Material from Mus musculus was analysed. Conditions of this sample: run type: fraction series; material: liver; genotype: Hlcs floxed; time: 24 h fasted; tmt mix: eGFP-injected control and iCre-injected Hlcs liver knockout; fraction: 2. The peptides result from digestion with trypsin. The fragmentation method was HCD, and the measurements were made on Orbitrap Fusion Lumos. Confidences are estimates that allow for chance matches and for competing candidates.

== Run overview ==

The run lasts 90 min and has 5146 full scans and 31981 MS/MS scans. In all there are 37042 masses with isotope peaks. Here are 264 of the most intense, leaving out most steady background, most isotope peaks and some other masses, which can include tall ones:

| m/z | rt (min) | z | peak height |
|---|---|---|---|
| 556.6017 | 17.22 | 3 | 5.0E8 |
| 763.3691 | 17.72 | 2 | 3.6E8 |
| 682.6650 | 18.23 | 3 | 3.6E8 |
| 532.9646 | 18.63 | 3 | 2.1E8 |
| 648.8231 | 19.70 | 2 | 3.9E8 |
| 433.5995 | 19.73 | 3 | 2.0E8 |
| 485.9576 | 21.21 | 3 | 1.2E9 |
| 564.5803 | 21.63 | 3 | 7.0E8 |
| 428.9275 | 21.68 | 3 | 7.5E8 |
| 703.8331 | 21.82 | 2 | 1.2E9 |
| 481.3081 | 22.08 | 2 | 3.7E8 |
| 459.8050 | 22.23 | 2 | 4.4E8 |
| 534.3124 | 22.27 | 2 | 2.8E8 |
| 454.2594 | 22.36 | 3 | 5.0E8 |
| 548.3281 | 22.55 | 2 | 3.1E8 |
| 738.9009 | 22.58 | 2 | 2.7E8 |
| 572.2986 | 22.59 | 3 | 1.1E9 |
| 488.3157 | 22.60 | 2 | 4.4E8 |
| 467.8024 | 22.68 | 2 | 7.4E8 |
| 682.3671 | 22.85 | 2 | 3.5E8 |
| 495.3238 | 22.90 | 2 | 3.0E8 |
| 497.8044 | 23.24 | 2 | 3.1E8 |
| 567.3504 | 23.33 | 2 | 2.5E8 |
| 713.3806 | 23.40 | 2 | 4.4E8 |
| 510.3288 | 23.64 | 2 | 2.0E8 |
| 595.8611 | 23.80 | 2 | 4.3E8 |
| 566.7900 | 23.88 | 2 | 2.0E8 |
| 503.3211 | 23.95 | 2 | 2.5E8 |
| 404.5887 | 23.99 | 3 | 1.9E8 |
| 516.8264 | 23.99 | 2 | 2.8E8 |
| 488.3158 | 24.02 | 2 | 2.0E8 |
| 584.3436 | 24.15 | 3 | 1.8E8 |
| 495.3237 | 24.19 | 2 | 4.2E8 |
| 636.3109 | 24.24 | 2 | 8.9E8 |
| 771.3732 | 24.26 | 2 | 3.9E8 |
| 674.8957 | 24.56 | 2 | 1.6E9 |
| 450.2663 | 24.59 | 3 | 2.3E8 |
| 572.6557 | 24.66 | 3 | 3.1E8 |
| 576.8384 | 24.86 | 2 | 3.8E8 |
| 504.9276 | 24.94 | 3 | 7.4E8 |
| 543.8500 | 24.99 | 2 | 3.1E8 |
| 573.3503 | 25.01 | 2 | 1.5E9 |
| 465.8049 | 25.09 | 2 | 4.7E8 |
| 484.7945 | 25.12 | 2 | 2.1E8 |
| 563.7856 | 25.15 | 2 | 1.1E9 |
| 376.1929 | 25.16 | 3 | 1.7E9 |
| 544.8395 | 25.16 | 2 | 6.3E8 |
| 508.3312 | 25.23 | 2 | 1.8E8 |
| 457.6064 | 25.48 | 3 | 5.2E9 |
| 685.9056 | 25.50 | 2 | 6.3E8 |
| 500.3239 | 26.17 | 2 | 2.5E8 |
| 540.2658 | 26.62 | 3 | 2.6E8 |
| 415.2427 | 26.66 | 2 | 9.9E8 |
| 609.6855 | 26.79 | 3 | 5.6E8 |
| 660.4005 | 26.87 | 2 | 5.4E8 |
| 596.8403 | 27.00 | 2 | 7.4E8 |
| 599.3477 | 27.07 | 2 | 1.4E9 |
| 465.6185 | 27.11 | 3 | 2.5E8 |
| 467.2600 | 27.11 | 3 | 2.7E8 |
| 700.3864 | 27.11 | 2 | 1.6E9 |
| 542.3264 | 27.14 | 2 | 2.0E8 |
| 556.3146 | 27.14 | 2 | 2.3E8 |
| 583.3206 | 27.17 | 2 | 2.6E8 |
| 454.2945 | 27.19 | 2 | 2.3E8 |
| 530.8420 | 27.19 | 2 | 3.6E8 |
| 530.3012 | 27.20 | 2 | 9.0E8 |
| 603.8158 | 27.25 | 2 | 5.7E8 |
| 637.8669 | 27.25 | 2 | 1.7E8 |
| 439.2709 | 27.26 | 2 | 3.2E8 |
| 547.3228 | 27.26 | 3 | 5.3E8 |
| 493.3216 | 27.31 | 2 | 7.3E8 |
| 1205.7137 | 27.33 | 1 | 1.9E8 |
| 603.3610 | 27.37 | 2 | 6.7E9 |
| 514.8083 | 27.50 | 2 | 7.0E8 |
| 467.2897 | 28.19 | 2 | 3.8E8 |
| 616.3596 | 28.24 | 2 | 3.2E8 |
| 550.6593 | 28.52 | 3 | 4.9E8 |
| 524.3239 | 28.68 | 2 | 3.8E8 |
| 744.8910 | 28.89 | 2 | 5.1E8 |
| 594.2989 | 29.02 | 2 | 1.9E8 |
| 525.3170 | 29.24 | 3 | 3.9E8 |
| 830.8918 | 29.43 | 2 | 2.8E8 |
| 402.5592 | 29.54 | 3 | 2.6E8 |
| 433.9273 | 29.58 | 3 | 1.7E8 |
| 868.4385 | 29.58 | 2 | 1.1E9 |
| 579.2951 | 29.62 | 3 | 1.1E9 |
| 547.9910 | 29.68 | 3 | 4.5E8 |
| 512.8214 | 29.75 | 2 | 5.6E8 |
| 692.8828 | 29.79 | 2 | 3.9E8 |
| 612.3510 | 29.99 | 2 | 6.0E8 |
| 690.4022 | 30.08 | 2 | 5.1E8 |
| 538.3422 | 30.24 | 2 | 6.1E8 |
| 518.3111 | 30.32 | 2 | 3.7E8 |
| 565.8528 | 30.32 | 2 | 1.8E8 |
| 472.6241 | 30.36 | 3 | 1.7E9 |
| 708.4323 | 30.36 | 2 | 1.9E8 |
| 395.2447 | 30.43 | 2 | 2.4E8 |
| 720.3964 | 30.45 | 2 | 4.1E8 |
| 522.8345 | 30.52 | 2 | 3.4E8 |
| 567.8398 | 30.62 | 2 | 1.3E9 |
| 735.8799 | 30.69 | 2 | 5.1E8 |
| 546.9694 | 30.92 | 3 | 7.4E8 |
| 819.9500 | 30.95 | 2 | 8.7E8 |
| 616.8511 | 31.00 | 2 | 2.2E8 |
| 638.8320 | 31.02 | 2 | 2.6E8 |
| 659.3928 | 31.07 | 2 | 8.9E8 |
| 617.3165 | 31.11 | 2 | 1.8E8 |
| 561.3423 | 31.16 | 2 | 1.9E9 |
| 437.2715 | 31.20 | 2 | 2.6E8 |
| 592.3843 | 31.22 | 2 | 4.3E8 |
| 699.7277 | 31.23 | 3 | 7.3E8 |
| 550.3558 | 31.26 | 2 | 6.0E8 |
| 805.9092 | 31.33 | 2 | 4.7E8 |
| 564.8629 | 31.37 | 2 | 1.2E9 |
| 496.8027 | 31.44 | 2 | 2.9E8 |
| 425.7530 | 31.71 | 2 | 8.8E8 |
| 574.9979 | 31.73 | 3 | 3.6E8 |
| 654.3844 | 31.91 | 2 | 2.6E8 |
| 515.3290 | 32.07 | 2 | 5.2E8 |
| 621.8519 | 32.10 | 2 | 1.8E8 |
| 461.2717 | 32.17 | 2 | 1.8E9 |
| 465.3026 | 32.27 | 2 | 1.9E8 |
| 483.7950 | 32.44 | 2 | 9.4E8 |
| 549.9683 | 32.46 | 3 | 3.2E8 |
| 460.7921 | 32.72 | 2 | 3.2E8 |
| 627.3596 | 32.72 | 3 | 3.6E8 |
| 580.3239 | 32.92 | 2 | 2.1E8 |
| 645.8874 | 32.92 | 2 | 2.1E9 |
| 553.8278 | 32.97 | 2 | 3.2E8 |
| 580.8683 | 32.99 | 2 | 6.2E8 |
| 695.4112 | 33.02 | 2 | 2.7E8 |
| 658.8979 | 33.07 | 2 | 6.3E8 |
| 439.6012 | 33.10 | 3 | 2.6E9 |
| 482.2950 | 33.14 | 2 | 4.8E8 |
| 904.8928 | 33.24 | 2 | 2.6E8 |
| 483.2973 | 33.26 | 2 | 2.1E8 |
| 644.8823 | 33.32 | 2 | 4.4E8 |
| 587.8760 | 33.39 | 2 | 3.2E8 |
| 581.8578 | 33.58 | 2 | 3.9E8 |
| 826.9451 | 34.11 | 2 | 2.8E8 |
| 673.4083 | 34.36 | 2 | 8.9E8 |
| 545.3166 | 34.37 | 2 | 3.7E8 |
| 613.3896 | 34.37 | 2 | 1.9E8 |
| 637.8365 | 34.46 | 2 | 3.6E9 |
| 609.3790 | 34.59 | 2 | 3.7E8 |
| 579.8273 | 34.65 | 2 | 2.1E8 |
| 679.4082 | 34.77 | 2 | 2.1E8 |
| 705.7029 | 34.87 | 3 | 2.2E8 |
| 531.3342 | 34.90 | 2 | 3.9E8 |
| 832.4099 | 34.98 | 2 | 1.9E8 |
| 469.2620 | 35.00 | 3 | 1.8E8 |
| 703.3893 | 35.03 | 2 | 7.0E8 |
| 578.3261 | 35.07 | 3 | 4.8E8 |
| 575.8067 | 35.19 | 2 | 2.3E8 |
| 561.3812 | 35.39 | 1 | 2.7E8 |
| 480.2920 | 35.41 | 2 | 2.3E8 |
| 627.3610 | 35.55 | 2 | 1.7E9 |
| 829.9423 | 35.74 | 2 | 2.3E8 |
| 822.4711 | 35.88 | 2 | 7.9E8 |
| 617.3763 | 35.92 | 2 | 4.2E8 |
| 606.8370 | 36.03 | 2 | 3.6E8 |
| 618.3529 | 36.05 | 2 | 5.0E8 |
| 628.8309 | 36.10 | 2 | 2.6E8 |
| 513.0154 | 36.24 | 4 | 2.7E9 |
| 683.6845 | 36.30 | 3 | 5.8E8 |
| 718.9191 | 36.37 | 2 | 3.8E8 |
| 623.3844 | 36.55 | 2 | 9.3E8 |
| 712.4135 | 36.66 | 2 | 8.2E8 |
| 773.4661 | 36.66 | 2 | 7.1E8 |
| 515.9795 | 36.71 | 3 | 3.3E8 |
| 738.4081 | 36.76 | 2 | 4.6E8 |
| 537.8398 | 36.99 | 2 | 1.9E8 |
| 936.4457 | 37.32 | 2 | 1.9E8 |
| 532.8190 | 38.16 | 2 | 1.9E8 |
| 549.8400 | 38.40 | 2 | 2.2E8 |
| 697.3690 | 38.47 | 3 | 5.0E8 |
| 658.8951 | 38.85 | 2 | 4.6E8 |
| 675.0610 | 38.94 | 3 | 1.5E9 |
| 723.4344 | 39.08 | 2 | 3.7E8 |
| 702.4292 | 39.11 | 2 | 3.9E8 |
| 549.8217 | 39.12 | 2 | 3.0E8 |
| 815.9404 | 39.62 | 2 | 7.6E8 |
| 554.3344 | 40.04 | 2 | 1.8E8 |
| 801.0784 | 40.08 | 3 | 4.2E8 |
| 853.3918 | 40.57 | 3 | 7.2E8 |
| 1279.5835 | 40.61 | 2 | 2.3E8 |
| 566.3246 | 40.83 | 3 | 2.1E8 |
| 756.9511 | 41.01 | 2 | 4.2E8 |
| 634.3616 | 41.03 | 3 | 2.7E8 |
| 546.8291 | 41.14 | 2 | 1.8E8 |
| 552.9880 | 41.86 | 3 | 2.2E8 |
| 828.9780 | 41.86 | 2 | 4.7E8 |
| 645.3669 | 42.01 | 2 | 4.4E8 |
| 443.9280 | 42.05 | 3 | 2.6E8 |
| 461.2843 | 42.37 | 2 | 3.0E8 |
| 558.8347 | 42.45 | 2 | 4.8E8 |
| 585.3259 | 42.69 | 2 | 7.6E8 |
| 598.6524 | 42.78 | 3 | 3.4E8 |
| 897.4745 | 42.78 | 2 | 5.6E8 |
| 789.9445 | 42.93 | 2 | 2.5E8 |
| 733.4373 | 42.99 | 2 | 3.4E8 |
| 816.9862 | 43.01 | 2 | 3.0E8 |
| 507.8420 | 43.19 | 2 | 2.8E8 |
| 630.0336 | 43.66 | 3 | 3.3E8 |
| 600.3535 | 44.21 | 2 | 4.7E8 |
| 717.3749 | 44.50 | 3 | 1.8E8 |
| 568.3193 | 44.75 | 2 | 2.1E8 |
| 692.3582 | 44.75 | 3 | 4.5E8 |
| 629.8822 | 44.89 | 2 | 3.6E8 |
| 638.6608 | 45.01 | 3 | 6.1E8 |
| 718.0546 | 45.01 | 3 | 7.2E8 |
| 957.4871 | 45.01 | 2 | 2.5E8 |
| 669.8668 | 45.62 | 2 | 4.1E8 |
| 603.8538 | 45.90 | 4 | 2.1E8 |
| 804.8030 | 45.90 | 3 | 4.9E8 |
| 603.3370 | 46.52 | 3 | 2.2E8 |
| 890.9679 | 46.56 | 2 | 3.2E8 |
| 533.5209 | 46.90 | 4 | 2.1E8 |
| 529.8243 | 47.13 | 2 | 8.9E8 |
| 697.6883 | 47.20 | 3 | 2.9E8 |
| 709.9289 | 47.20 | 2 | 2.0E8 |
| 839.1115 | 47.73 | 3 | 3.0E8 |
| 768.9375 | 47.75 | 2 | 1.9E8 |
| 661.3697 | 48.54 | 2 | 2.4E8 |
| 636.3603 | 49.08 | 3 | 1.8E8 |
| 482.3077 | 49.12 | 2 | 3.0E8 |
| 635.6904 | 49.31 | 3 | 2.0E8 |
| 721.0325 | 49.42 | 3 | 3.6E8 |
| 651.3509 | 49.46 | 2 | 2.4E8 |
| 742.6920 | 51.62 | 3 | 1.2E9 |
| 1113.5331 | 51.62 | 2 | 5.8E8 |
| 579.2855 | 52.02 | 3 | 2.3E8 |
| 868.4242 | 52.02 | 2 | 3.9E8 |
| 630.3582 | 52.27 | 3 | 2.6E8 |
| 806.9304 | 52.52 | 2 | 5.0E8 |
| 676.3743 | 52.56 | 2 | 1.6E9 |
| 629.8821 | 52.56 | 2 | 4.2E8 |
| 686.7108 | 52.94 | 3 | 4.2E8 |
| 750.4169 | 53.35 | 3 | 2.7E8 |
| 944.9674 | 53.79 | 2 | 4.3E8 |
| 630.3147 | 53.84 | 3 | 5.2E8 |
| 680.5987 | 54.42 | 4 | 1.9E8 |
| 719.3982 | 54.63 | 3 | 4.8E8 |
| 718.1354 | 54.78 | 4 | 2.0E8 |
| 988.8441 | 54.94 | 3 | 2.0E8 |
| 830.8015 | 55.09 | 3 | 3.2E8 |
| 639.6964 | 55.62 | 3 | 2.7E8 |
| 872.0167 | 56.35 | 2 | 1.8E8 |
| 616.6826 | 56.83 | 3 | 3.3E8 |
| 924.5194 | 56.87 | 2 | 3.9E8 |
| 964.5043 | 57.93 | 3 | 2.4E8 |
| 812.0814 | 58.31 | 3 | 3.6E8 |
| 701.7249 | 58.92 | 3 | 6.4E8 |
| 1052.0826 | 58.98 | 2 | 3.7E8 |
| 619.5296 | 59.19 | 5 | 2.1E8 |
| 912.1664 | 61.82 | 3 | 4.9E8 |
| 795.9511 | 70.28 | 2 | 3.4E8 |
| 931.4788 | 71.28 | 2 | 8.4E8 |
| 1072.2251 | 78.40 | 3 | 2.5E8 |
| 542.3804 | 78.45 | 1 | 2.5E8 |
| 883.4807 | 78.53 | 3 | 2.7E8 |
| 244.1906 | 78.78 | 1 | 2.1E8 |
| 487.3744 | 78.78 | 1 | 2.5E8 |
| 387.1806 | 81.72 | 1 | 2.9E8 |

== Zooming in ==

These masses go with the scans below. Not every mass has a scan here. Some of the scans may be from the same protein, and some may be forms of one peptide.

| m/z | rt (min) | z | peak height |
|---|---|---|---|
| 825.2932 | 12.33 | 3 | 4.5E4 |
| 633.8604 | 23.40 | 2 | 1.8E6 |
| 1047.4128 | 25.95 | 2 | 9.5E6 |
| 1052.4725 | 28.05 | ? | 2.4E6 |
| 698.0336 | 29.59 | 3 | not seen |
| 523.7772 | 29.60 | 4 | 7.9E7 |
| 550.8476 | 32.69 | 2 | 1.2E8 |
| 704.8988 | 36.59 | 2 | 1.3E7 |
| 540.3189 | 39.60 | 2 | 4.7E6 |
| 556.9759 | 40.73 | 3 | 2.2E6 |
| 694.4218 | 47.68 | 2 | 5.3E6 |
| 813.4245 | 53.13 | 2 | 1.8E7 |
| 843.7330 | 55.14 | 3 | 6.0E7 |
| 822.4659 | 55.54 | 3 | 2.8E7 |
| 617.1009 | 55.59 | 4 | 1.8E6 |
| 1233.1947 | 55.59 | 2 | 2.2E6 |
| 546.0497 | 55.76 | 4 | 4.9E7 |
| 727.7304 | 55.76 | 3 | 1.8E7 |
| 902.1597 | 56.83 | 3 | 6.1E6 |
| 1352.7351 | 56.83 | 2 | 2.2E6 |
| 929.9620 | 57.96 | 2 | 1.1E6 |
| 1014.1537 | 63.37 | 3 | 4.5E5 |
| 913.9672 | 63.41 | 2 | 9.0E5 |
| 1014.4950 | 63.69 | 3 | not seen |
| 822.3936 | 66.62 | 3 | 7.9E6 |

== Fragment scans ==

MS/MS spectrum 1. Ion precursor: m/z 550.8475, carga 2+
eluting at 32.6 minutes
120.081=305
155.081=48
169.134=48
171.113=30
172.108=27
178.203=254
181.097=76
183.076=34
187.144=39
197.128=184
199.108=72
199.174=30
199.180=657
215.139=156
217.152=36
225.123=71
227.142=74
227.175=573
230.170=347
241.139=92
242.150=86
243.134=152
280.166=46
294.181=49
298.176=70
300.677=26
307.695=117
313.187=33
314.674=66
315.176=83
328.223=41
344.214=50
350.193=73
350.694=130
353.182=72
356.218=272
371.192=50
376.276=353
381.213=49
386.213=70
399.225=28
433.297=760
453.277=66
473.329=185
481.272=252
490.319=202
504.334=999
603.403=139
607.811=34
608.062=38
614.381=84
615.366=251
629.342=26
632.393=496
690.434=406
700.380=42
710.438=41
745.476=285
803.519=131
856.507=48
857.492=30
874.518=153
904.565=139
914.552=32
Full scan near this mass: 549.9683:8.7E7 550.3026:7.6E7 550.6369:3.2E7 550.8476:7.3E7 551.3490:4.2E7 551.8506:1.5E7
Fragment matches:
376.276,y1
433.297,y2
504.334,y3
632.393,y4
745.476,y5
874.518,y6
227.175,b2
356.218,b3
614.381,y4-18
615.366,y4-17
856.507,y6-18
857.492,y6-17
199.180,a2
328.223,a3
215.139,internal-LE-28
225.123,internal-LE-18
242.150,internal-LQ
243.134,internal-LE
313.187,internal-LQA
353.182,internal-ELQ-18
371.192,internal-ELQ
230.170,whole tag
Proposed peptide: LLELQAGK[+229.1629]
Confidence: 99%

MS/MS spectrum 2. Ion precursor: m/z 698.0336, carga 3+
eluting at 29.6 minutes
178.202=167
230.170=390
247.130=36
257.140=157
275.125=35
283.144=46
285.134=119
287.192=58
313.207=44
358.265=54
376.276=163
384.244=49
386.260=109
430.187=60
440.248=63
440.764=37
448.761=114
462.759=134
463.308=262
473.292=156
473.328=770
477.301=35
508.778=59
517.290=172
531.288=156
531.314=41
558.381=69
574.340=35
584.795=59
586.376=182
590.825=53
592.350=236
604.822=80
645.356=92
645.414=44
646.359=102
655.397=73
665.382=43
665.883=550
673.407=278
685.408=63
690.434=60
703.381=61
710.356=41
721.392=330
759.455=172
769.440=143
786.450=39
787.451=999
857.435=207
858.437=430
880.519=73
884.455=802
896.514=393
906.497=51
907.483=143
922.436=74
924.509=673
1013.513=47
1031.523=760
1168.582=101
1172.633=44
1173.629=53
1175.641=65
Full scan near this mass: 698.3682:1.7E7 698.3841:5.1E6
Fragment matches:
376.276,y1
463.308,y2
592.350,y3
721.392,y4
884.455,y5
1031.523,y6
1168.582,y7
584.795,y7^2
287.192,b1
386.260,b2
473.292,b3
586.376,b4
673.407,b5
787.451,b6
924.509,b7
462.759,b7^2
531.288,b8^2
604.822,b9^2
574.340,y3-18
703.381,y4-18
1013.513,y6-18
655.397,b5-18
769.440,b6-18
906.497,b7-18
907.483,b7-17
358.265,a2
558.381,a4
645.414,a5
759.455,a6
896.514,a7
247.130,internal-HH-28
257.140,internal-HF-28
275.125,internal-HH
285.134,internal-HF
230.170,whole tag
Proposed peptide: [+229.1629]-GVSLSNHHFYEESK[+229.1629]
Confidence: 99%

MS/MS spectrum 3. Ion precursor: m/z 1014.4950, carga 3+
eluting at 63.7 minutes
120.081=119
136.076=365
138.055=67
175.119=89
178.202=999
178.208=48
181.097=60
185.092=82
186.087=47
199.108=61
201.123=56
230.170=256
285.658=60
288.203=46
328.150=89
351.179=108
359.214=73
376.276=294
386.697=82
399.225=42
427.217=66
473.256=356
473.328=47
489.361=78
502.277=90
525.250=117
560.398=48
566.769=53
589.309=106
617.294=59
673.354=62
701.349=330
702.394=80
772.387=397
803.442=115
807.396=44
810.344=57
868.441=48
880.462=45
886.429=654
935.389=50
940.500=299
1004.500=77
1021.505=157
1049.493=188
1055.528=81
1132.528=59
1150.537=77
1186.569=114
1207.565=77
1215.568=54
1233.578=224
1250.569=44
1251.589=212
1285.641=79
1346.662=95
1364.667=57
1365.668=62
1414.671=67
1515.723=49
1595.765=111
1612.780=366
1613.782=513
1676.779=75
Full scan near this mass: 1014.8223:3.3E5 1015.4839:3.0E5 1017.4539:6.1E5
Fragment matches:
175.119,y1
1004.500,y8
1250.569,y10
1676.779,y14
359.214,b1
473.256,b2
701.349,b4
772.387,b5
886.429,b6
1049.493,b7
1150.537,b8
1251.589,b9
1364.667,b10
502.277,y4-64
589.309,y5-64
702.394,y6-64
803.442,y7-64
940.500,y8-64
1055.528,y9-64
1186.569,y10-64
1285.641,y11-64
1414.671,y12-64
1515.723,y13-64
1612.780,y14-64
1132.528,b8-18
1233.578,b9-18
1346.662,b10-18
673.354,a4
328.150,internal-PTE
399.225,internal-TISP
427.217,internal-PTEV
120.081,imm(F)
136.076,imm(Y)
230.170,whole tag
1365.668,b10 13C
1613.782,y14-64 13C
Proposed peptide: [+229.1629]-ENPMANYTTIPTEVMDHTISPFM[+15.9949]R via the M+1 peak
Confidence: 85%

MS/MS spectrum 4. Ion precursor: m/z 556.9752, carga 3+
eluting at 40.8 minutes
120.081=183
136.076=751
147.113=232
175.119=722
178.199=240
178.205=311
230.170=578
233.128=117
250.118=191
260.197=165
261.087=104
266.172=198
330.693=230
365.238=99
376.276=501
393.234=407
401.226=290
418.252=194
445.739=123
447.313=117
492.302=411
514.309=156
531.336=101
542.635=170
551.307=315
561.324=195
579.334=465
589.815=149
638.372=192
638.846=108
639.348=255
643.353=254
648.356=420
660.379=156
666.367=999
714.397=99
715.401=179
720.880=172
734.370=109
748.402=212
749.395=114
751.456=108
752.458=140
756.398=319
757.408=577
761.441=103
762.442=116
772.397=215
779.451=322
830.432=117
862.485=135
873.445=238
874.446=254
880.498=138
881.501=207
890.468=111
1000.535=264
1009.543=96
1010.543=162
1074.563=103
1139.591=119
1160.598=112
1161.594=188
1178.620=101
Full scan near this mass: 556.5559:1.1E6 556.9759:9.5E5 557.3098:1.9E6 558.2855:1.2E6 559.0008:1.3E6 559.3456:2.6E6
Fragment matches:
175.119,y1
418.252,y3
531.336,y4
266.172,y4^2
660.379,y5
330.693,y5^2
890.468,y7
445.739,y7^2
638.846,y11^2
393.234,b1
492.302,b2
579.334,b3
666.367,b4
779.451,b5
880.498,b6
1009.543,b7
401.226,y3-17
514.309,y4-17
643.353,y5-17
772.397,y6-17
873.445,y7-17
1160.598,y10-17
561.324,b3-18
648.356,b4-18
761.441,b5-18
862.485,b6-18
365.238,a1
638.372,a4
751.456,a5
136.076,imm(Y)
230.170,whole tag
874.446,y7-17 13C
Proposed peptide: [+229.1629]-YVSSLTEEISRR
Confidence: 99%

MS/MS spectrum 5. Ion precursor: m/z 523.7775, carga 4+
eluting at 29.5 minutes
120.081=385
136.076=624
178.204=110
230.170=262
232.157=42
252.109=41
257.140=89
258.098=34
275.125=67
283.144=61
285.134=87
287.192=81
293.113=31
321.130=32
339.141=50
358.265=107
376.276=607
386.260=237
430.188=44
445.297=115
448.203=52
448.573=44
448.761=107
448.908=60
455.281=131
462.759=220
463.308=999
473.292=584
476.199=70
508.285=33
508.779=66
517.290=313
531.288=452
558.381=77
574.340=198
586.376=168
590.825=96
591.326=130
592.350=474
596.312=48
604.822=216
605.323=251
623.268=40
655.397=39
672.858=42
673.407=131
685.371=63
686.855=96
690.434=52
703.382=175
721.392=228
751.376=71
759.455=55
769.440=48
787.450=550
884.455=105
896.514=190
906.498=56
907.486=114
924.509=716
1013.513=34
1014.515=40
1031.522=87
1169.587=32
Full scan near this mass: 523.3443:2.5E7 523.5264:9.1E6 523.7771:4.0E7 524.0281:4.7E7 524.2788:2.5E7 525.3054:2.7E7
The same neutral mass as scan 2, at another charge and at about the same time. The peaks in common include scan 2's b8^2, b9^2, y1, y2, y3, y4, y5 and y6.
Fragment matches:
376.276,y1
463.308,y2
232.157,y2^2
592.350,y3
721.392,y4
884.455,y5
1031.522,y6
287.192,b1
386.260,b2
473.292,b3
586.376,b4
673.407,b5
787.450,b6
924.509,b7
462.759,b7^2
531.288,b8^2
604.822,b9^2
574.340,y3-18
703.382,y4-18
1013.513,y6-18
455.281,b3-18
655.397,b5-18
769.440,b6-18
906.498,b7-18
907.486,b7-17
596.312,b9-17^2
358.265,a2
445.297,a3
558.381,a4
759.455,a6
896.514,a7
252.109,internal-NH
257.140,internal-HF-28
275.125,internal-HH
285.134,internal-HF
293.113,internal-YE
321.130,internal-SNH-18
339.141,internal-SNH
476.199,internal-SNHH
120.081,imm(F)
136.076,imm(Y)
230.170,whole tag
605.323,b9^2 13C
1014.515,y6-18 13C
Proposed peptide: [+229.1629]-GVSLSNHHFYEESK[+229.1629]
Confidence: 99%

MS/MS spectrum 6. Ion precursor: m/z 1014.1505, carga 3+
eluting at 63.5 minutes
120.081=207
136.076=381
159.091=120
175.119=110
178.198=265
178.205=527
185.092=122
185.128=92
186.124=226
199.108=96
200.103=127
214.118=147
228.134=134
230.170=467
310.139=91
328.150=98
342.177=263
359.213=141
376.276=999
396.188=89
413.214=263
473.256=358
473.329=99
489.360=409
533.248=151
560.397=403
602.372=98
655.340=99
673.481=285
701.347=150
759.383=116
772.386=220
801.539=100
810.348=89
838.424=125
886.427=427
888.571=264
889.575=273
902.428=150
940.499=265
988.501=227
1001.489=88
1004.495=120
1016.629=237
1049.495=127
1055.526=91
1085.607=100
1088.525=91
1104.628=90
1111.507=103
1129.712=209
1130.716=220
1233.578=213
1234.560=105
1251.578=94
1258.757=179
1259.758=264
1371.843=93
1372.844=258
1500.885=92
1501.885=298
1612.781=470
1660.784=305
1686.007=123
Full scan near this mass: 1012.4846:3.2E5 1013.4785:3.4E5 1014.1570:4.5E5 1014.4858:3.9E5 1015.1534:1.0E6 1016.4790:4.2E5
Fragment matches:
175.119,y1
988.501,y8
359.213,b1
473.256,b2
701.347,b4
772.386,b5
886.427,b6
1049.495,b7
1251.578,b9
533.248,y4-17
1612.781,y14-64
1233.578,b9-18
1234.560,b9-17
310.139,internal-PTE-18
328.150,internal-PTE
120.081,imm(F)
136.076,imm(Y)
230.170,whole tag
Proposed peptide: [+229.1629]-ENPMANYTTIPTEVM[+15.9949]DHTISPFMR
Confidence: 85%
Runners-up: [+229.1629]-ENPMANYTTIPTEVMDHTISPFM[+15.9949]R, 5%

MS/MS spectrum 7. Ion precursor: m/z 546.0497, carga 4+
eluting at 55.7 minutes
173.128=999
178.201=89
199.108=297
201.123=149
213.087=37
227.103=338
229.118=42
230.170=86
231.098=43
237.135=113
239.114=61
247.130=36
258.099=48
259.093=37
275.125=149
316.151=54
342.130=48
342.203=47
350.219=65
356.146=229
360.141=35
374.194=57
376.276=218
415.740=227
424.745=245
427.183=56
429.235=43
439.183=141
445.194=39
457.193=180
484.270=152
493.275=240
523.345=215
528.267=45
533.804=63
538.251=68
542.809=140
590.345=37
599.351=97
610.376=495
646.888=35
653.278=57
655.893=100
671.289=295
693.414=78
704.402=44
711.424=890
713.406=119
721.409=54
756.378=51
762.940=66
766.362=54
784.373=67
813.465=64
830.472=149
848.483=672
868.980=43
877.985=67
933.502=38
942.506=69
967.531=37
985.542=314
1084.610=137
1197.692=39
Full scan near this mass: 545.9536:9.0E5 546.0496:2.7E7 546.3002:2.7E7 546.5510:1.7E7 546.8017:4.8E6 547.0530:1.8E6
Fragment matches:
376.276,y1
523.345,y2
610.376,y3
711.424,y4
848.483,y5
424.745,y5^2
985.542,y6
493.275,y6^2
1084.610,y7
542.809,y7^2
1197.692,y8
599.351,y8^2
655.893,y9^2
713.406,y10^2
762.940,y11^2
813.465,y12^2
877.985,y13^2
942.506,y14^2
201.123,b2
756.378,b7
693.414,y4-18
830.472,y5-18
415.740,y5-18^2
967.531,y6-18
484.270,y6-18^2
533.804,y7-18^2
590.345,y8-18^2
646.888,y9-18^2
704.402,y10-18^2
868.980,y13-18^2
933.502,y14-18^2
538.251,b5-18
173.128,a2
199.108,internal-PE-28
213.087,internal-ET-18
227.103,internal-PE
229.118,internal-DL
231.098,internal-ET
237.135,internal-VH
239.114,internal-HT
247.130,internal-HH-28
259.093,internal-EE
275.125,internal-HH
316.151,internal-TVD
342.130,internal-EET-18
342.203,internal-DLI
350.219,internal-IVH
356.146,internal-PEE
360.141,internal-EET
374.194,internal-VHH
429.235,internal-TVDL
445.194,internal-ETVD
457.193,internal-PEET
671.289,internal-PEETVD
230.170,whole tag
Proposed peptide: SLPEETVDLIVHHTSFK[+229.1629]
Confidence: 99%

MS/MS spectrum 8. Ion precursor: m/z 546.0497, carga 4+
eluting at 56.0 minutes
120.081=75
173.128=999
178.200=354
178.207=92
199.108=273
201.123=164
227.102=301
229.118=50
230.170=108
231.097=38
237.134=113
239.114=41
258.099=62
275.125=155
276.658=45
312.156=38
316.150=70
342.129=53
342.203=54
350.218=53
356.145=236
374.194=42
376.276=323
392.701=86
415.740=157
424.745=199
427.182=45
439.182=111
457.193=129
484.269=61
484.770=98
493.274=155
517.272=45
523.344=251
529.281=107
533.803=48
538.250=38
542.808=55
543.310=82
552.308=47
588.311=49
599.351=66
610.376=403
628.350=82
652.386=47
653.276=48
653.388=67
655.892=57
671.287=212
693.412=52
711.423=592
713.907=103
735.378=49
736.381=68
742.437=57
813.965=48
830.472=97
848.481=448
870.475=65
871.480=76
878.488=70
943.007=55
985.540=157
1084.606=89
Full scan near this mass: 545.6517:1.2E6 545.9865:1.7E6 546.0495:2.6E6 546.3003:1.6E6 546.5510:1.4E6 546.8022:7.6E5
The same precursor as scan 7 and at about the same time. Recurring here: that scan's y5, y5^2, y6, y6^2, y7, y7^2, y8^2 and y9^2.
Fragment matches:
376.276,y1
523.344,y2
610.376,y3
711.423,y4
848.481,y5
424.745,y5^2
985.540,y6
493.274,y6^2
1084.606,y7
542.808,y7^2
599.351,y8^2
655.892,y9^2
201.123,b2
693.412,y4-18
830.472,y5-18
415.740,y5-18^2
484.269,y6-18^2
533.803,y7-18^2
538.250,b5-18
173.128,a2
199.108,internal-PE-28
227.102,internal-PE
229.118,internal-DL
231.097,internal-ET
237.134,internal-VH
239.114,internal-HT
275.125,internal-HH
316.150,internal-TVD
342.203,internal-DLI
350.218,internal-IVH
356.145,internal-PEE
374.194,internal-VHH
457.193,internal-PEET
671.287,internal-PEETVD
120.081,imm(F)
230.170,whole tag
Proposed peptide: SLPEETVDLIVHHTSFK[+229.1629]
Confidence: 99%

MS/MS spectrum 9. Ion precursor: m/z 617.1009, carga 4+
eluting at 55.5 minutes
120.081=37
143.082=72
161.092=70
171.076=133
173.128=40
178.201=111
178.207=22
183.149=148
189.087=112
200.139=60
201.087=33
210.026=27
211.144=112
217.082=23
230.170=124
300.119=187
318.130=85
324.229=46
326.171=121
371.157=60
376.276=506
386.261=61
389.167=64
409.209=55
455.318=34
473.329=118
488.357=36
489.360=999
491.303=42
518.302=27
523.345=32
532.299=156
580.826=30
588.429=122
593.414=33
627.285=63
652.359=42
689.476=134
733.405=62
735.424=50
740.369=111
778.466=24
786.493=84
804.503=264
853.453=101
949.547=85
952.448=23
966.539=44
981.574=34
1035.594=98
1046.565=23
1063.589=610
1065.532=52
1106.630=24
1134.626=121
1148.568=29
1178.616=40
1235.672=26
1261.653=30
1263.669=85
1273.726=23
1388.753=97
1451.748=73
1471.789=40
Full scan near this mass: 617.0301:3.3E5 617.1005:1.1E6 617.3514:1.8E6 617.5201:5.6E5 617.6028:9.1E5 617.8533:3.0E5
Fragment matches:
376.276,y1
489.360,y2
588.429,y3
689.476,y4
804.503,y5
189.087,b2
318.130,b3
389.167,b4
981.574,b9
1451.748,b14
786.493,y5-18
171.076,b2-18
300.119,b3-18
371.157,b4-18
1263.669,b12-17
161.092,a2
183.149,internal-PL-28
201.087,internal-EA
211.144,internal-PL
217.082,internal-DT
324.229,internal-PLI
326.171,internal-PLD
593.414,internal-PLIIR
230.170,whole tag
Proposed peptide: STEAPLIIRPDSGNPLDTVLK[+229.1629]
Confidence: 99%

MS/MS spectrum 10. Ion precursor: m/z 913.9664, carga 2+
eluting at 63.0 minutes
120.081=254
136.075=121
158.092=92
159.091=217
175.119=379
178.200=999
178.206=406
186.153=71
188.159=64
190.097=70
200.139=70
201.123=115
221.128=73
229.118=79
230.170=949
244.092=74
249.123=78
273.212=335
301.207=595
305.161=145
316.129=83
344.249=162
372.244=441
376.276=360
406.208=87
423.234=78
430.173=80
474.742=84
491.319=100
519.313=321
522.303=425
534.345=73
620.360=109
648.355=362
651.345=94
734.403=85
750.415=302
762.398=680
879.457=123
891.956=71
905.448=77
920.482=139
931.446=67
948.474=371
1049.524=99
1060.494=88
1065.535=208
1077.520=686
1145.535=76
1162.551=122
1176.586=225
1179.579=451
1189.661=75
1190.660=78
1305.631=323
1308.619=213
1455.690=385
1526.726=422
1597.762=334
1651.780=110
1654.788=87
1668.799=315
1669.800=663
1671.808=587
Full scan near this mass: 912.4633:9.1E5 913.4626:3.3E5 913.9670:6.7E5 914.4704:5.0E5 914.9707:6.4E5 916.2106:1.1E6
Fragment matches:
175.119,y1
423.234,y3
522.303,y4
651.345,y5
750.415,y6
879.457,y7
1065.535,y8
1179.579,y9
1308.619,y10
1455.690,y11
1526.726,y12
301.207,b1
372.244,b2
519.313,b3
648.355,b4
762.398,b5
948.474,b6
1077.520,b7
1176.586,b8
1305.631,b9
158.092,y1-17
305.161,y2-17
406.208,y3-17
1162.551,y9-17
931.446,b6-17
1060.494,b7-17
273.212,a1
344.249,a2
491.319,a3
620.360,a4
734.403,a5
920.482,a6
1049.524,a7
905.448,precursor-17^2
201.123,internal-VT
221.128,internal-TF-28
229.118,internal-EV
244.092,internal-EN
249.123,internal-TF
316.129,internal-WE
430.173,internal-ENW
120.081,imm(F)
159.091,imm(W)
230.170,whole tag
Proposed peptide: [+229.1629]-AAFENWEVEVTFR
Confidence: 99%

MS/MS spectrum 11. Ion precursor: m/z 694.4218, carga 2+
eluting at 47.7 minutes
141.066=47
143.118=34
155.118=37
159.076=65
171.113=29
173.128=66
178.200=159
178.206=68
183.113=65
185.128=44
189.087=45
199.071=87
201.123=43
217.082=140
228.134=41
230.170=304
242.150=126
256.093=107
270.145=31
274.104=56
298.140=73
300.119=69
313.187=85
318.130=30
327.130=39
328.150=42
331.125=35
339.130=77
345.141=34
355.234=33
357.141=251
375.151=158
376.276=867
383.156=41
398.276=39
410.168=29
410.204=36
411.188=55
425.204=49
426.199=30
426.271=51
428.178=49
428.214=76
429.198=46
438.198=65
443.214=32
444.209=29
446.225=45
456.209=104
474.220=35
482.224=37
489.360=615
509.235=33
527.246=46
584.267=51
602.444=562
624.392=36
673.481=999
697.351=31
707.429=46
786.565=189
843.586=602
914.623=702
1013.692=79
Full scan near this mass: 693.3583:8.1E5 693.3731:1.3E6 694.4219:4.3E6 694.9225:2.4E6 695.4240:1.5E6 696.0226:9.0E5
Fragment matches:
376.276,y1
489.360,y2
602.444,y3
673.481,y4
786.565,y5
843.586,y6
914.623,y7
1013.692,y8
159.076,b2
274.104,b3
375.151,b4
474.220,b5
141.066,b2-18
256.093,b3-18
357.141,b4-18
456.209,b5-18
527.246,b6-18
584.267,b7-18
697.351,b8-18
446.225,a5
143.118,internal-VA-28
171.113,internal-VA
173.128,internal-TV-28
183.113,internal-TV-18
185.128,internal-IA
189.087,internal-TD-28
199.071,internal-TD-18
201.123,internal-TV
217.082,internal-TD
228.134,internal-VAG
242.150,internal-AGI
300.119,internal-TDT-18
313.187,internal-AGIA
318.130,internal-TDT
355.234,internal-GIAL
230.170,whole tag
Proposed peptide: GTDTVAGIALIK[+229.1629]
Confidence: 99%

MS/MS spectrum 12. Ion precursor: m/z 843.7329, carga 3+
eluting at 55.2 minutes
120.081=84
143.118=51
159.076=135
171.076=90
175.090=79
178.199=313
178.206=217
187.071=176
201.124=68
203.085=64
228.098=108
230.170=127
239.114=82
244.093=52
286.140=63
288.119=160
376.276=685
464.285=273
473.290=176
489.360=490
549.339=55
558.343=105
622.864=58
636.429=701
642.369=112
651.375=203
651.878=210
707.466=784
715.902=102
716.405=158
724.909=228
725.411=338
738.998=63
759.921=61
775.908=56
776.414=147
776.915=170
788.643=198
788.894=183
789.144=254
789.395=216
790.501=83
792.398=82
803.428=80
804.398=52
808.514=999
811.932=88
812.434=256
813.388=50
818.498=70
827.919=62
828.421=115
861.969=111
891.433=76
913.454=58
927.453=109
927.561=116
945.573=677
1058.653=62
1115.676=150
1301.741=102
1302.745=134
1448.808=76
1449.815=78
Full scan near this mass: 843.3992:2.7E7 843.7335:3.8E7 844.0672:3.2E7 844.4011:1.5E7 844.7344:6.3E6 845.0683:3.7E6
Fragment matches: none
Proposed peptide: not identified

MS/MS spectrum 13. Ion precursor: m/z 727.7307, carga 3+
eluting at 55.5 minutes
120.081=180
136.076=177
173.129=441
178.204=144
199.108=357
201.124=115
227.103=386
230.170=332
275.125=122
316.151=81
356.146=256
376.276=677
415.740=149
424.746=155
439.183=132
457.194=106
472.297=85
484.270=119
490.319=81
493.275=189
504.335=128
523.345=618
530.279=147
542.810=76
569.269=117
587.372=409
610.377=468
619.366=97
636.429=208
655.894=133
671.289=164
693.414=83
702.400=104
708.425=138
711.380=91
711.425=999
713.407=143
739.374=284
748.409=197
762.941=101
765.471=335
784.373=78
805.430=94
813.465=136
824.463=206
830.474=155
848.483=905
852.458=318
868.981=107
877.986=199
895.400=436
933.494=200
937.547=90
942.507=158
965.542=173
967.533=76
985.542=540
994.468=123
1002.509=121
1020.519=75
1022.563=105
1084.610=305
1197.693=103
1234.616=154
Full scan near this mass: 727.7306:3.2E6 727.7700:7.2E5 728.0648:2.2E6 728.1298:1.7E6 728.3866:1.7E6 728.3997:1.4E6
Same neutral mass as scan 7, at another charge and at about the same time. Shared peaks include scan 7's y7^2, y8, y9^2, y10^2, y11^2, y12^2, y13^2 and y14^2.
Fragment matches:
376.276,y1
523.345,y2
610.377,y3
711.425,y4
848.483,y5
424.746,y5^2
985.542,y6
493.275,y6^2
1084.610,y7
542.810,y7^2
1197.693,y8
655.894,y9^2
713.407,y10^2
762.941,y11^2
813.465,y12^2
877.986,y13^2
942.507,y14^2
201.124,b2
693.414,y4-18
830.474,y5-18
415.740,y5-18^2
967.533,y6-18
484.270,y6-18^2
868.981,y13-18^2
933.494,y14-18^2
173.129,a2
199.108,internal-PE-28
227.103,internal-PE
275.125,internal-HH
316.151,internal-TVD
356.146,internal-PEE
457.194,internal-PEET
671.289,internal-PEETVD
120.081,imm(F)
230.170,whole tag
Proposed peptide: SLPEETVDLIVHHTSFK[+229.1629]
Confidence: 99%

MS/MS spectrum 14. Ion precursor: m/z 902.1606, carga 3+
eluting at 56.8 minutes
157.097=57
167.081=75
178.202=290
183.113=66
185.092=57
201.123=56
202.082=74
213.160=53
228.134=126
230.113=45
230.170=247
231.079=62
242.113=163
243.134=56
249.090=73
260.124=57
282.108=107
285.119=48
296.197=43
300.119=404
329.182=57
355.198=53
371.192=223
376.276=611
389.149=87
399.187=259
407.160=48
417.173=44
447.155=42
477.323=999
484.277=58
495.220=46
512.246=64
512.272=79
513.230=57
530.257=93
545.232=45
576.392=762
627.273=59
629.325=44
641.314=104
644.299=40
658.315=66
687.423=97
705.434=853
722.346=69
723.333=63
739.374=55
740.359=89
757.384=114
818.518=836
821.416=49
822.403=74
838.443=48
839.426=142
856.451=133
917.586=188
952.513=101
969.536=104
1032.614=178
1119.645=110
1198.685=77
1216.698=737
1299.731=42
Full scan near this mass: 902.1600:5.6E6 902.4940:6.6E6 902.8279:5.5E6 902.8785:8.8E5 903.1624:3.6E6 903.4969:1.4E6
Fragment matches:
376.276,y1
477.323,y2
576.392,y3
705.434,y4
818.518,y5
917.586,y6
1032.614,y7
1119.645,y8
1216.698,y9
228.134,b2
530.257,b5
658.315,b6
757.384,b7
856.451,b8
969.536,b9
687.423,y4-18
1198.685,y9-18
1299.731,y10-64
512.246,b5-18
513.230,b5-17
739.374,b7-18
740.359,b7-17
838.443,b8-18
839.426,b8-17
952.513,b9-17
157.097,internal-PS-28
167.081,internal-PS-18
183.113,internal-LS-18
185.092,internal-PS
201.123,internal-LS
202.082,internal-NS
213.160,internal-VL
230.113,internal-TQ
231.079,internal-TM[+15.9949]-18
242.113,internal-SAT-18
243.134,internal-LE
249.090,internal-TM[+15.9949]
260.124,internal-SAT
282.108,internal-PSD-18
300.119,internal-PSD
329.182,internal-TQV
399.187,internal-PSDV
407.160,internal-SATM[+15.9949]
417.173,internal-NSNT
447.155,internal-M[+15.9949]PSD
512.272,internal-PSDVL
641.314,internal-PSDVLE
230.170,whole tag
Proposed peptide: LNSNTQVVLLSATM[+15.9949]PSDVLEVTK[+229.1629]
Confidence: 99%

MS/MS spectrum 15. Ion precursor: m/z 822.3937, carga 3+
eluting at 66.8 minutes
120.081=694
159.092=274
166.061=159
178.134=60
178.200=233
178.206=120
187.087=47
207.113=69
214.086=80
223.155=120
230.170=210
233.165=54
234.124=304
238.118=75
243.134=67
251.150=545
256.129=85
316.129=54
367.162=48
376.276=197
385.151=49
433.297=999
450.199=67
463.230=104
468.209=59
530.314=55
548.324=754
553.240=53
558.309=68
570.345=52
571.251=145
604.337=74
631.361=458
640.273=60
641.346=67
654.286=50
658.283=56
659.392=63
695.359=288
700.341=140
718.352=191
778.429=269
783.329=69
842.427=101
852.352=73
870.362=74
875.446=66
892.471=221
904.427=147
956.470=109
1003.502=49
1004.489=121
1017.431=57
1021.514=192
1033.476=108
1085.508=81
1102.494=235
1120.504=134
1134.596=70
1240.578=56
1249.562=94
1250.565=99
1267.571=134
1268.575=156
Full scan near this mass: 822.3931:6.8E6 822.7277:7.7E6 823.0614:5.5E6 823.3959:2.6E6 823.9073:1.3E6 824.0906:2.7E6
Fragment matches:
376.276,y1
433.297,y2
548.324,y3
695.359,y4
842.427,y5
956.470,y6
1085.508,y7
251.150,b2
463.230,b4
718.352,b7
904.427,b8
1033.476,b9
1120.504,b10
1267.571,b11
530.314,y3-18
631.361,y4-64
778.429,y5-64
892.471,y6-64
1021.514,y7-64
1134.596,y8-64
700.341,b7-18
1102.494,b10-18
1249.562,b11-18
223.155,a2
238.118,internal-PGT-18
243.134,internal-LE
256.129,internal-PGT
316.129,internal-WE
367.162,internal-PDPG
468.209,internal-PDPGT
571.251,internal-PGTWE
654.286,internal-PDPGTW
658.283,internal-PGTWES
120.081,imm(F)
159.092,imm(W)
230.170,whole tag
1250.565,b11-18 13C
1268.575,b11 13C
Proposed peptide: LHPDPGTWESFLENFM[+15.9949]DGK[+229.1629]
Confidence: 99%

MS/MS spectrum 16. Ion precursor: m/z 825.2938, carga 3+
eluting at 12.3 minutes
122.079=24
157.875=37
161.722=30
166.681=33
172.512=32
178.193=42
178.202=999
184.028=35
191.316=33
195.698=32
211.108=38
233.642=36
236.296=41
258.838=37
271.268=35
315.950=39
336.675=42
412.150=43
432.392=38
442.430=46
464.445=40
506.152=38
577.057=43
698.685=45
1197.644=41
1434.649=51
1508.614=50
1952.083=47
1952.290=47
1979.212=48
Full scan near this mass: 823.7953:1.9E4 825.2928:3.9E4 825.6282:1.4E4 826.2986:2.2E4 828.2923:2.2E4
Fragment matches: none
Proposed peptide: not identified

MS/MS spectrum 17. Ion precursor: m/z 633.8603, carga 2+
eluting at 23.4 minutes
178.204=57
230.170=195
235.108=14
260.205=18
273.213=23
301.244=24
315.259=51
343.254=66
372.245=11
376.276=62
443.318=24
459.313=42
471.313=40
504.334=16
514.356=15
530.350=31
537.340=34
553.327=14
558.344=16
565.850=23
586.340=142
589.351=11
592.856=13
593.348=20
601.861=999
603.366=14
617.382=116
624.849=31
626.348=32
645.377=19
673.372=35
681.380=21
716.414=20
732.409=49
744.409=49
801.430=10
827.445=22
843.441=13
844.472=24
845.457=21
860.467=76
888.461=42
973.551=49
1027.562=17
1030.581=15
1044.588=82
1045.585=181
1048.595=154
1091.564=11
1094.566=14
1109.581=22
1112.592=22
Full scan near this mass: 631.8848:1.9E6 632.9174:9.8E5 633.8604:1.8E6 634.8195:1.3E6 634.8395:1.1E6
Fragment matches:
376.276,y1
681.380,y4
343.254,b1
471.313,b2
586.340,b3
673.372,b4
744.409,b5
459.313,y2-64
530.350,y3-64
617.382,y4-64
732.409,y5-64
860.467,y6-64
827.445,b6-64
315.259,a1
443.318,a2
558.344,a3
645.377,a4
716.414,a5
601.861,precursor-64^2
624.849,precursor-18^2
230.170,whole tag
Proposed peptide: [+229.1629]-LQDSAM[+15.9949]K[+229.1629]
Confidence: 99%

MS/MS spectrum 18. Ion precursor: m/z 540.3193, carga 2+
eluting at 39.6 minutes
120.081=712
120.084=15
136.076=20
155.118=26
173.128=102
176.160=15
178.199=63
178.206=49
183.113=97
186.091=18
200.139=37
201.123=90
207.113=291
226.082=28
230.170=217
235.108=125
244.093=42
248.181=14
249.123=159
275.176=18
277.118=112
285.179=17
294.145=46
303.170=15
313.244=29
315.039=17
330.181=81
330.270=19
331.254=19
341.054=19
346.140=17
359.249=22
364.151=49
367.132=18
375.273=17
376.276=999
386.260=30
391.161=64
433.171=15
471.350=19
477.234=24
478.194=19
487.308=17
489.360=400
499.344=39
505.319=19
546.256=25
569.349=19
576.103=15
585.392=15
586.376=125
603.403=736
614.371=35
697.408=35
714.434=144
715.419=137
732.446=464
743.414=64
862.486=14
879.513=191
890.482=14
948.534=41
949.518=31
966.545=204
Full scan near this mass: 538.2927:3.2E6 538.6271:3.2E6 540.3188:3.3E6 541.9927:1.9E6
Fragment matches:
376.276,y1
489.360,y2
603.403,y3
732.446,y4
879.513,y5
966.545,y6
201.123,b2
477.234,b4
359.249,y1-17
471.350,y2-18
585.392,y3-18
586.376,y3-17
714.434,y4-18
715.419,y4-17
862.486,y5-17
948.534,y6-18
949.518,y6-17
183.113,b2-18
330.181,b3-18
173.128,a2
207.113,internal-SF-28
226.082,internal-EN-18
235.108,internal-SF
244.093,internal-EN
249.123,internal-FE-28
277.118,internal-FE
346.140,internal-SFE-18
364.151,internal-SFE
391.161,internal-FEN
478.194,internal-SFEN
120.081,imm(F)
230.170,whole tag
Proposed peptide: ISFENLK[+229.1629]
Confidence: 99%

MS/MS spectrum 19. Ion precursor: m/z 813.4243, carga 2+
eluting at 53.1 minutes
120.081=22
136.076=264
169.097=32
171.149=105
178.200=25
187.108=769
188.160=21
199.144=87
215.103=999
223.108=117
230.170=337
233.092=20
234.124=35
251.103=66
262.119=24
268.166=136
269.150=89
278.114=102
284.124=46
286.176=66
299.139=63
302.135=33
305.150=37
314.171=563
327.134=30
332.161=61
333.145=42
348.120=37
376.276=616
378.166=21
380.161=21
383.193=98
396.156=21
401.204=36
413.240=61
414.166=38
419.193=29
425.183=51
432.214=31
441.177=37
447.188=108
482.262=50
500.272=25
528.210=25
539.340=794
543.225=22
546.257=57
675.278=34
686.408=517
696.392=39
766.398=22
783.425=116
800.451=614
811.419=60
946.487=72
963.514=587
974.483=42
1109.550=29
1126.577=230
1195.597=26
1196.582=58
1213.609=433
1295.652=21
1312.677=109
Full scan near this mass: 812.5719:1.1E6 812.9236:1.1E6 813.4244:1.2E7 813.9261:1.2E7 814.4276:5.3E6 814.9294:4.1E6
Fragment matches:
376.276,y1
539.340,y2
686.408,y3
800.451,y4
963.514,y5
482.262,y5^2
1126.577,y6
1213.609,y7
1312.677,y8
215.103,b2
314.171,b3
413.240,b4
500.272,b5
783.425,y4-17
946.487,y5-17
1109.550,y6-17
1195.597,y7-18
1196.582,y7-17
1295.652,y8-17
187.108,a2
286.176,a3
171.149,internal-VV-28
199.144,internal-VV
223.108,internal-SY-28
233.092,internal-SY-18
234.124,internal-NF-28
251.103,internal-SY
262.119,internal-NF
278.114,internal-YN
299.139,internal-YY-28
327.134,internal-YY
396.156,internal-SYY-18
414.166,internal-SYY
425.183,internal-YNF
441.177,internal-YYN
528.210,internal-SYYN
120.081,imm(F)
136.076,imm(Y)
230.170,whole tag
Proposed peptide: DVVVSYYNFYK[+229.1629]
Confidence: 99%

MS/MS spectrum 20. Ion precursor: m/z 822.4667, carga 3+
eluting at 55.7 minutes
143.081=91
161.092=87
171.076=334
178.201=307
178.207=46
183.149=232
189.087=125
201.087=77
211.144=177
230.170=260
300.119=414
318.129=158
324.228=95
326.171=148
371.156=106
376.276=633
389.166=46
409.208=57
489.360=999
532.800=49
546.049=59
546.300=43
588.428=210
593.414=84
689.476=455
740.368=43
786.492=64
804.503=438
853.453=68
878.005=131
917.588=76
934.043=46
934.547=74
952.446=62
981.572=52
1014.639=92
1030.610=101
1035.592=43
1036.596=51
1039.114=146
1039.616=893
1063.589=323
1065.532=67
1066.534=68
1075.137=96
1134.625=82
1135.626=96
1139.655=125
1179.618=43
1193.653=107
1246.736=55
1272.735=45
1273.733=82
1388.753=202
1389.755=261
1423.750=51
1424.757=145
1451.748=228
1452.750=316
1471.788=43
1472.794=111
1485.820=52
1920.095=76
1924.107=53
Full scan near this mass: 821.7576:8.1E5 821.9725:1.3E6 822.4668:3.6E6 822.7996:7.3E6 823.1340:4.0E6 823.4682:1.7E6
The same neutral mass as scan 9, at another charge and at about the same time. The peaks in common include scan 9's b4, b9, b14, y1, y2, y3, y4 and y5.
Fragment matches:
376.276,y1
489.360,y2
588.428,y3
689.476,y4
804.503,y5
917.588,y6
1014.639,y7
1272.735,y10
934.043,y15^2
1039.114,y17^2
189.087,b2
318.129,b3
389.166,b4
981.572,b9
1193.653,b11
1451.748,b14
786.492,y5-18
1030.610,y17-17^2
171.076,b2-18
300.119,b3-18
371.156,b4-18
161.092,a2
1423.750,a14
183.149,internal-PL-28
201.087,internal-EA
211.144,internal-PL
324.228,internal-PLI
326.171,internal-PLD
593.414,internal-PLIIR
230.170,whole tag
934.547,y15^2 13C
1452.750,b14 13C
Proposed peptide: STEAPLIIRPDSGNPLDTVLK[+229.1629]
Confidence: 99%

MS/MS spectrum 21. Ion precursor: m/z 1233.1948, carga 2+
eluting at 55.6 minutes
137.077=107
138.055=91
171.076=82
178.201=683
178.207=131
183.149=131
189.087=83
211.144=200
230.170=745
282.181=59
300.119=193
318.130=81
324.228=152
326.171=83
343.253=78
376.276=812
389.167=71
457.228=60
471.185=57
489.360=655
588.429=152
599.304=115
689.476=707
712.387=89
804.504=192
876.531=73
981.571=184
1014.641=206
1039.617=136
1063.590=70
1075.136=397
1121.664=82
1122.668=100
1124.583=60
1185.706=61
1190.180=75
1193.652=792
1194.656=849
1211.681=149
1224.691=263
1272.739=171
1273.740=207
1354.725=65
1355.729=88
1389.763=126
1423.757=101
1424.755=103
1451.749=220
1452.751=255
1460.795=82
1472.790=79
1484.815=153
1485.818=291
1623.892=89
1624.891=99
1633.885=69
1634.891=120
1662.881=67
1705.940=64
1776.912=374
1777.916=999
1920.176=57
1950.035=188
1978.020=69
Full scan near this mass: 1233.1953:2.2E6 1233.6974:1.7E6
Same neutral mass as scan 9, at another charge and at about the same time. Shared peaks include scan 9's b4, b9, b14, y1, y2, y3, y4 and y5.
Fragment matches:
376.276,y1
489.360,y2
588.429,y3
689.476,y4
804.504,y5
1014.641,y7
1185.706,y9
1272.739,y10
1484.815,y12
189.087,b2
318.130,b3
389.167,b4
599.304,b6
712.387,b7
981.571,b9
1193.652,b11
1451.749,b14
1776.912,b17
1623.892,y13-17
171.076,b2-18
300.119,b3-18
1423.757,a14
1224.691,precursor-17^2
183.149,internal-PL-28
211.144,internal-PL
282.181,internal-APL
324.228,internal-PLI
326.171,internal-PLD
471.185,internal-PDSGN
230.170,whole tag
1194.656,b11 13C
1273.740,y10 13C
1424.755,a14 13C
1452.751,b14 13C
1624.891,y13-17 13C
Proposed peptide: STEAPLIIRPDSGNPLDTVLK[+229.1629]
Confidence: 99%

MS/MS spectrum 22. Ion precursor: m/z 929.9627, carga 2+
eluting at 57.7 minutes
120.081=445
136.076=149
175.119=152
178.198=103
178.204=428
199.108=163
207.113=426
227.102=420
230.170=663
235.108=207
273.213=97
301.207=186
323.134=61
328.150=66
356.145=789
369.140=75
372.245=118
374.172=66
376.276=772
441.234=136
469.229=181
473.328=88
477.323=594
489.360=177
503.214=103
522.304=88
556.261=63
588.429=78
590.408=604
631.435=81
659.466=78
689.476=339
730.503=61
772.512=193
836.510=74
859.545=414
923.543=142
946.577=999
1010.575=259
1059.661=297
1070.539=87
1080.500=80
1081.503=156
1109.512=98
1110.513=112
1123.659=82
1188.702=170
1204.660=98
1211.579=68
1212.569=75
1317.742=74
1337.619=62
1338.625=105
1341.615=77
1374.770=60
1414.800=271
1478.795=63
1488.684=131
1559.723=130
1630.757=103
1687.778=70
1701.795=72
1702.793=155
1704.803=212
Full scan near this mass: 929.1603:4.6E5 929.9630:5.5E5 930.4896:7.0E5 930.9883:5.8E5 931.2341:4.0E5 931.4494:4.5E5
Fragment matches:
175.119,y1
522.304,y4
1211.579,y9
301.207,b1
372.245,b2
1109.512,b7
1337.619,b9
1080.500,y8-17
273.213,a1
120.081,imm(F)
230.170,whole tag
1110.513,b7 13C
Proposed peptide: [+229.1629]-AAFENW[+31.9898]EVEVTFR
Confidence: 40%

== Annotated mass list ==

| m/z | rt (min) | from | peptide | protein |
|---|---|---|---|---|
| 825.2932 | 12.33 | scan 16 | unknown | - |
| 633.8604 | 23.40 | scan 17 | [+229.1629]-LQDSAM[+15.9949]K[+229.1629] | Cul5 |
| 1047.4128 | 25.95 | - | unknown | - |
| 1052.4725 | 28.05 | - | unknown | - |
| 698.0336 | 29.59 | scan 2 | [+229.1629]-GVSLSNHHFYEESK[+229.1629] | Prkcsh |
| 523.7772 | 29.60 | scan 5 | [+229.1629]-GVSLSNHHFYEESK[+229.1629] | Prkcsh |
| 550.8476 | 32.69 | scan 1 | LLELQAGK[+229.1629] | Prkcsh |
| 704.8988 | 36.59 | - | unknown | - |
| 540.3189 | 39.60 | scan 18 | ISFENLK[+229.1629] | Cul5 |
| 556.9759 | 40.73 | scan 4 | [+229.1629]-YVSSLTEEISRR | Lman1 |
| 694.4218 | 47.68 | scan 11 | GTDTVAGIALIK[+229.1629] | Nampt |
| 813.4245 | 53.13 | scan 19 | DVVVSYYNFYK[+229.1629] | Sult1a1 |
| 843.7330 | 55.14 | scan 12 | unknown | - |
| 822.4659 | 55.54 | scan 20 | STEAPLIIRPDSGNPLDTVLK[+229.1629] | Nampt |
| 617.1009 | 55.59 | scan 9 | STEAPLIIRPDSGNPLDTVLK[+229.1629] | Nampt |
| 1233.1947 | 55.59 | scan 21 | STEAPLIIRPDSGNPLDTVLK[+229.1629] | Nampt |
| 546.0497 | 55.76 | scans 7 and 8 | SLPEETVDLIVHHTSFK[+229.1629] | Sult1a1 |
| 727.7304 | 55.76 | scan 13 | SLPEETVDLIVHHTSFK[+229.1629] | Sult1a1 |
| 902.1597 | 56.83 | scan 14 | LNSNTQVVLLSATM[+15.9949]PSDVLEVTK[+229.1629] | Eif4a1 |
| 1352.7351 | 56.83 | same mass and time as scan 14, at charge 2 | LNSNTQVVLLSATM[+15.9949]PSDVLEVTK[+229.1629] | Eif4a1 |
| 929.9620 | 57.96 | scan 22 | [+229.1629]-AAFENW[+31.9898]EVEVTFR (only a guess) | Lman1, if the peptide is right |
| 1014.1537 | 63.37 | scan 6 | [+229.1629]-ENPMANYTTIPTEVM[+15.9949]DHTISPFMR (site uncertain) | a variant or close relative of Sult1a1 |
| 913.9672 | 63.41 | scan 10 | [+229.1629]-AAFENWEVEVTFR | Lman1 |
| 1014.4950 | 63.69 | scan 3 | [+229.1629]-ENPMANYTTIPTEVMDHTISPFM[+15.9949]R via the M+1 peak | a variant or close relative of Sult1a1 |
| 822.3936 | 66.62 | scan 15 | LHPDPGTWESFLENFM[+15.9949]DGK[+229.1629] | Sult1a1 |

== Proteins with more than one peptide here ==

- Scans 1, 2 and 5: 2 peptides of Glucosidase 2 subunit beta (Prkcsh, O08795). These scans cover residues 22-35 and 159-166 of its 521 residues.
- Scans 3, 6, 7, 8, 13, 15 and 19: 4 peptides of Sulfotransferase 1A1 (Sult1a1, P52840) or of its close relatives.
- Scans 4 and 10: 2 peptides of Protein ERGIC-53 (Lman1, Q9D0F3). These scans cover residues 107-119 and 370-381 of its 517 residues. Scan 22 may belong here too.
- Scans 9, 11, 20 and 21: 2 peptides of Nicotinamide phosphoribosyltransferase (Nampt, Q99KQ4). These scans cover residues 217-228 and 303-323 of its 491 residues.
- Scans 17 and 18: 2 peptides of Cullin-5 (Cul5, Q9D5V5). These scans cover residues 155-161 and 614-620 of its 780 residues.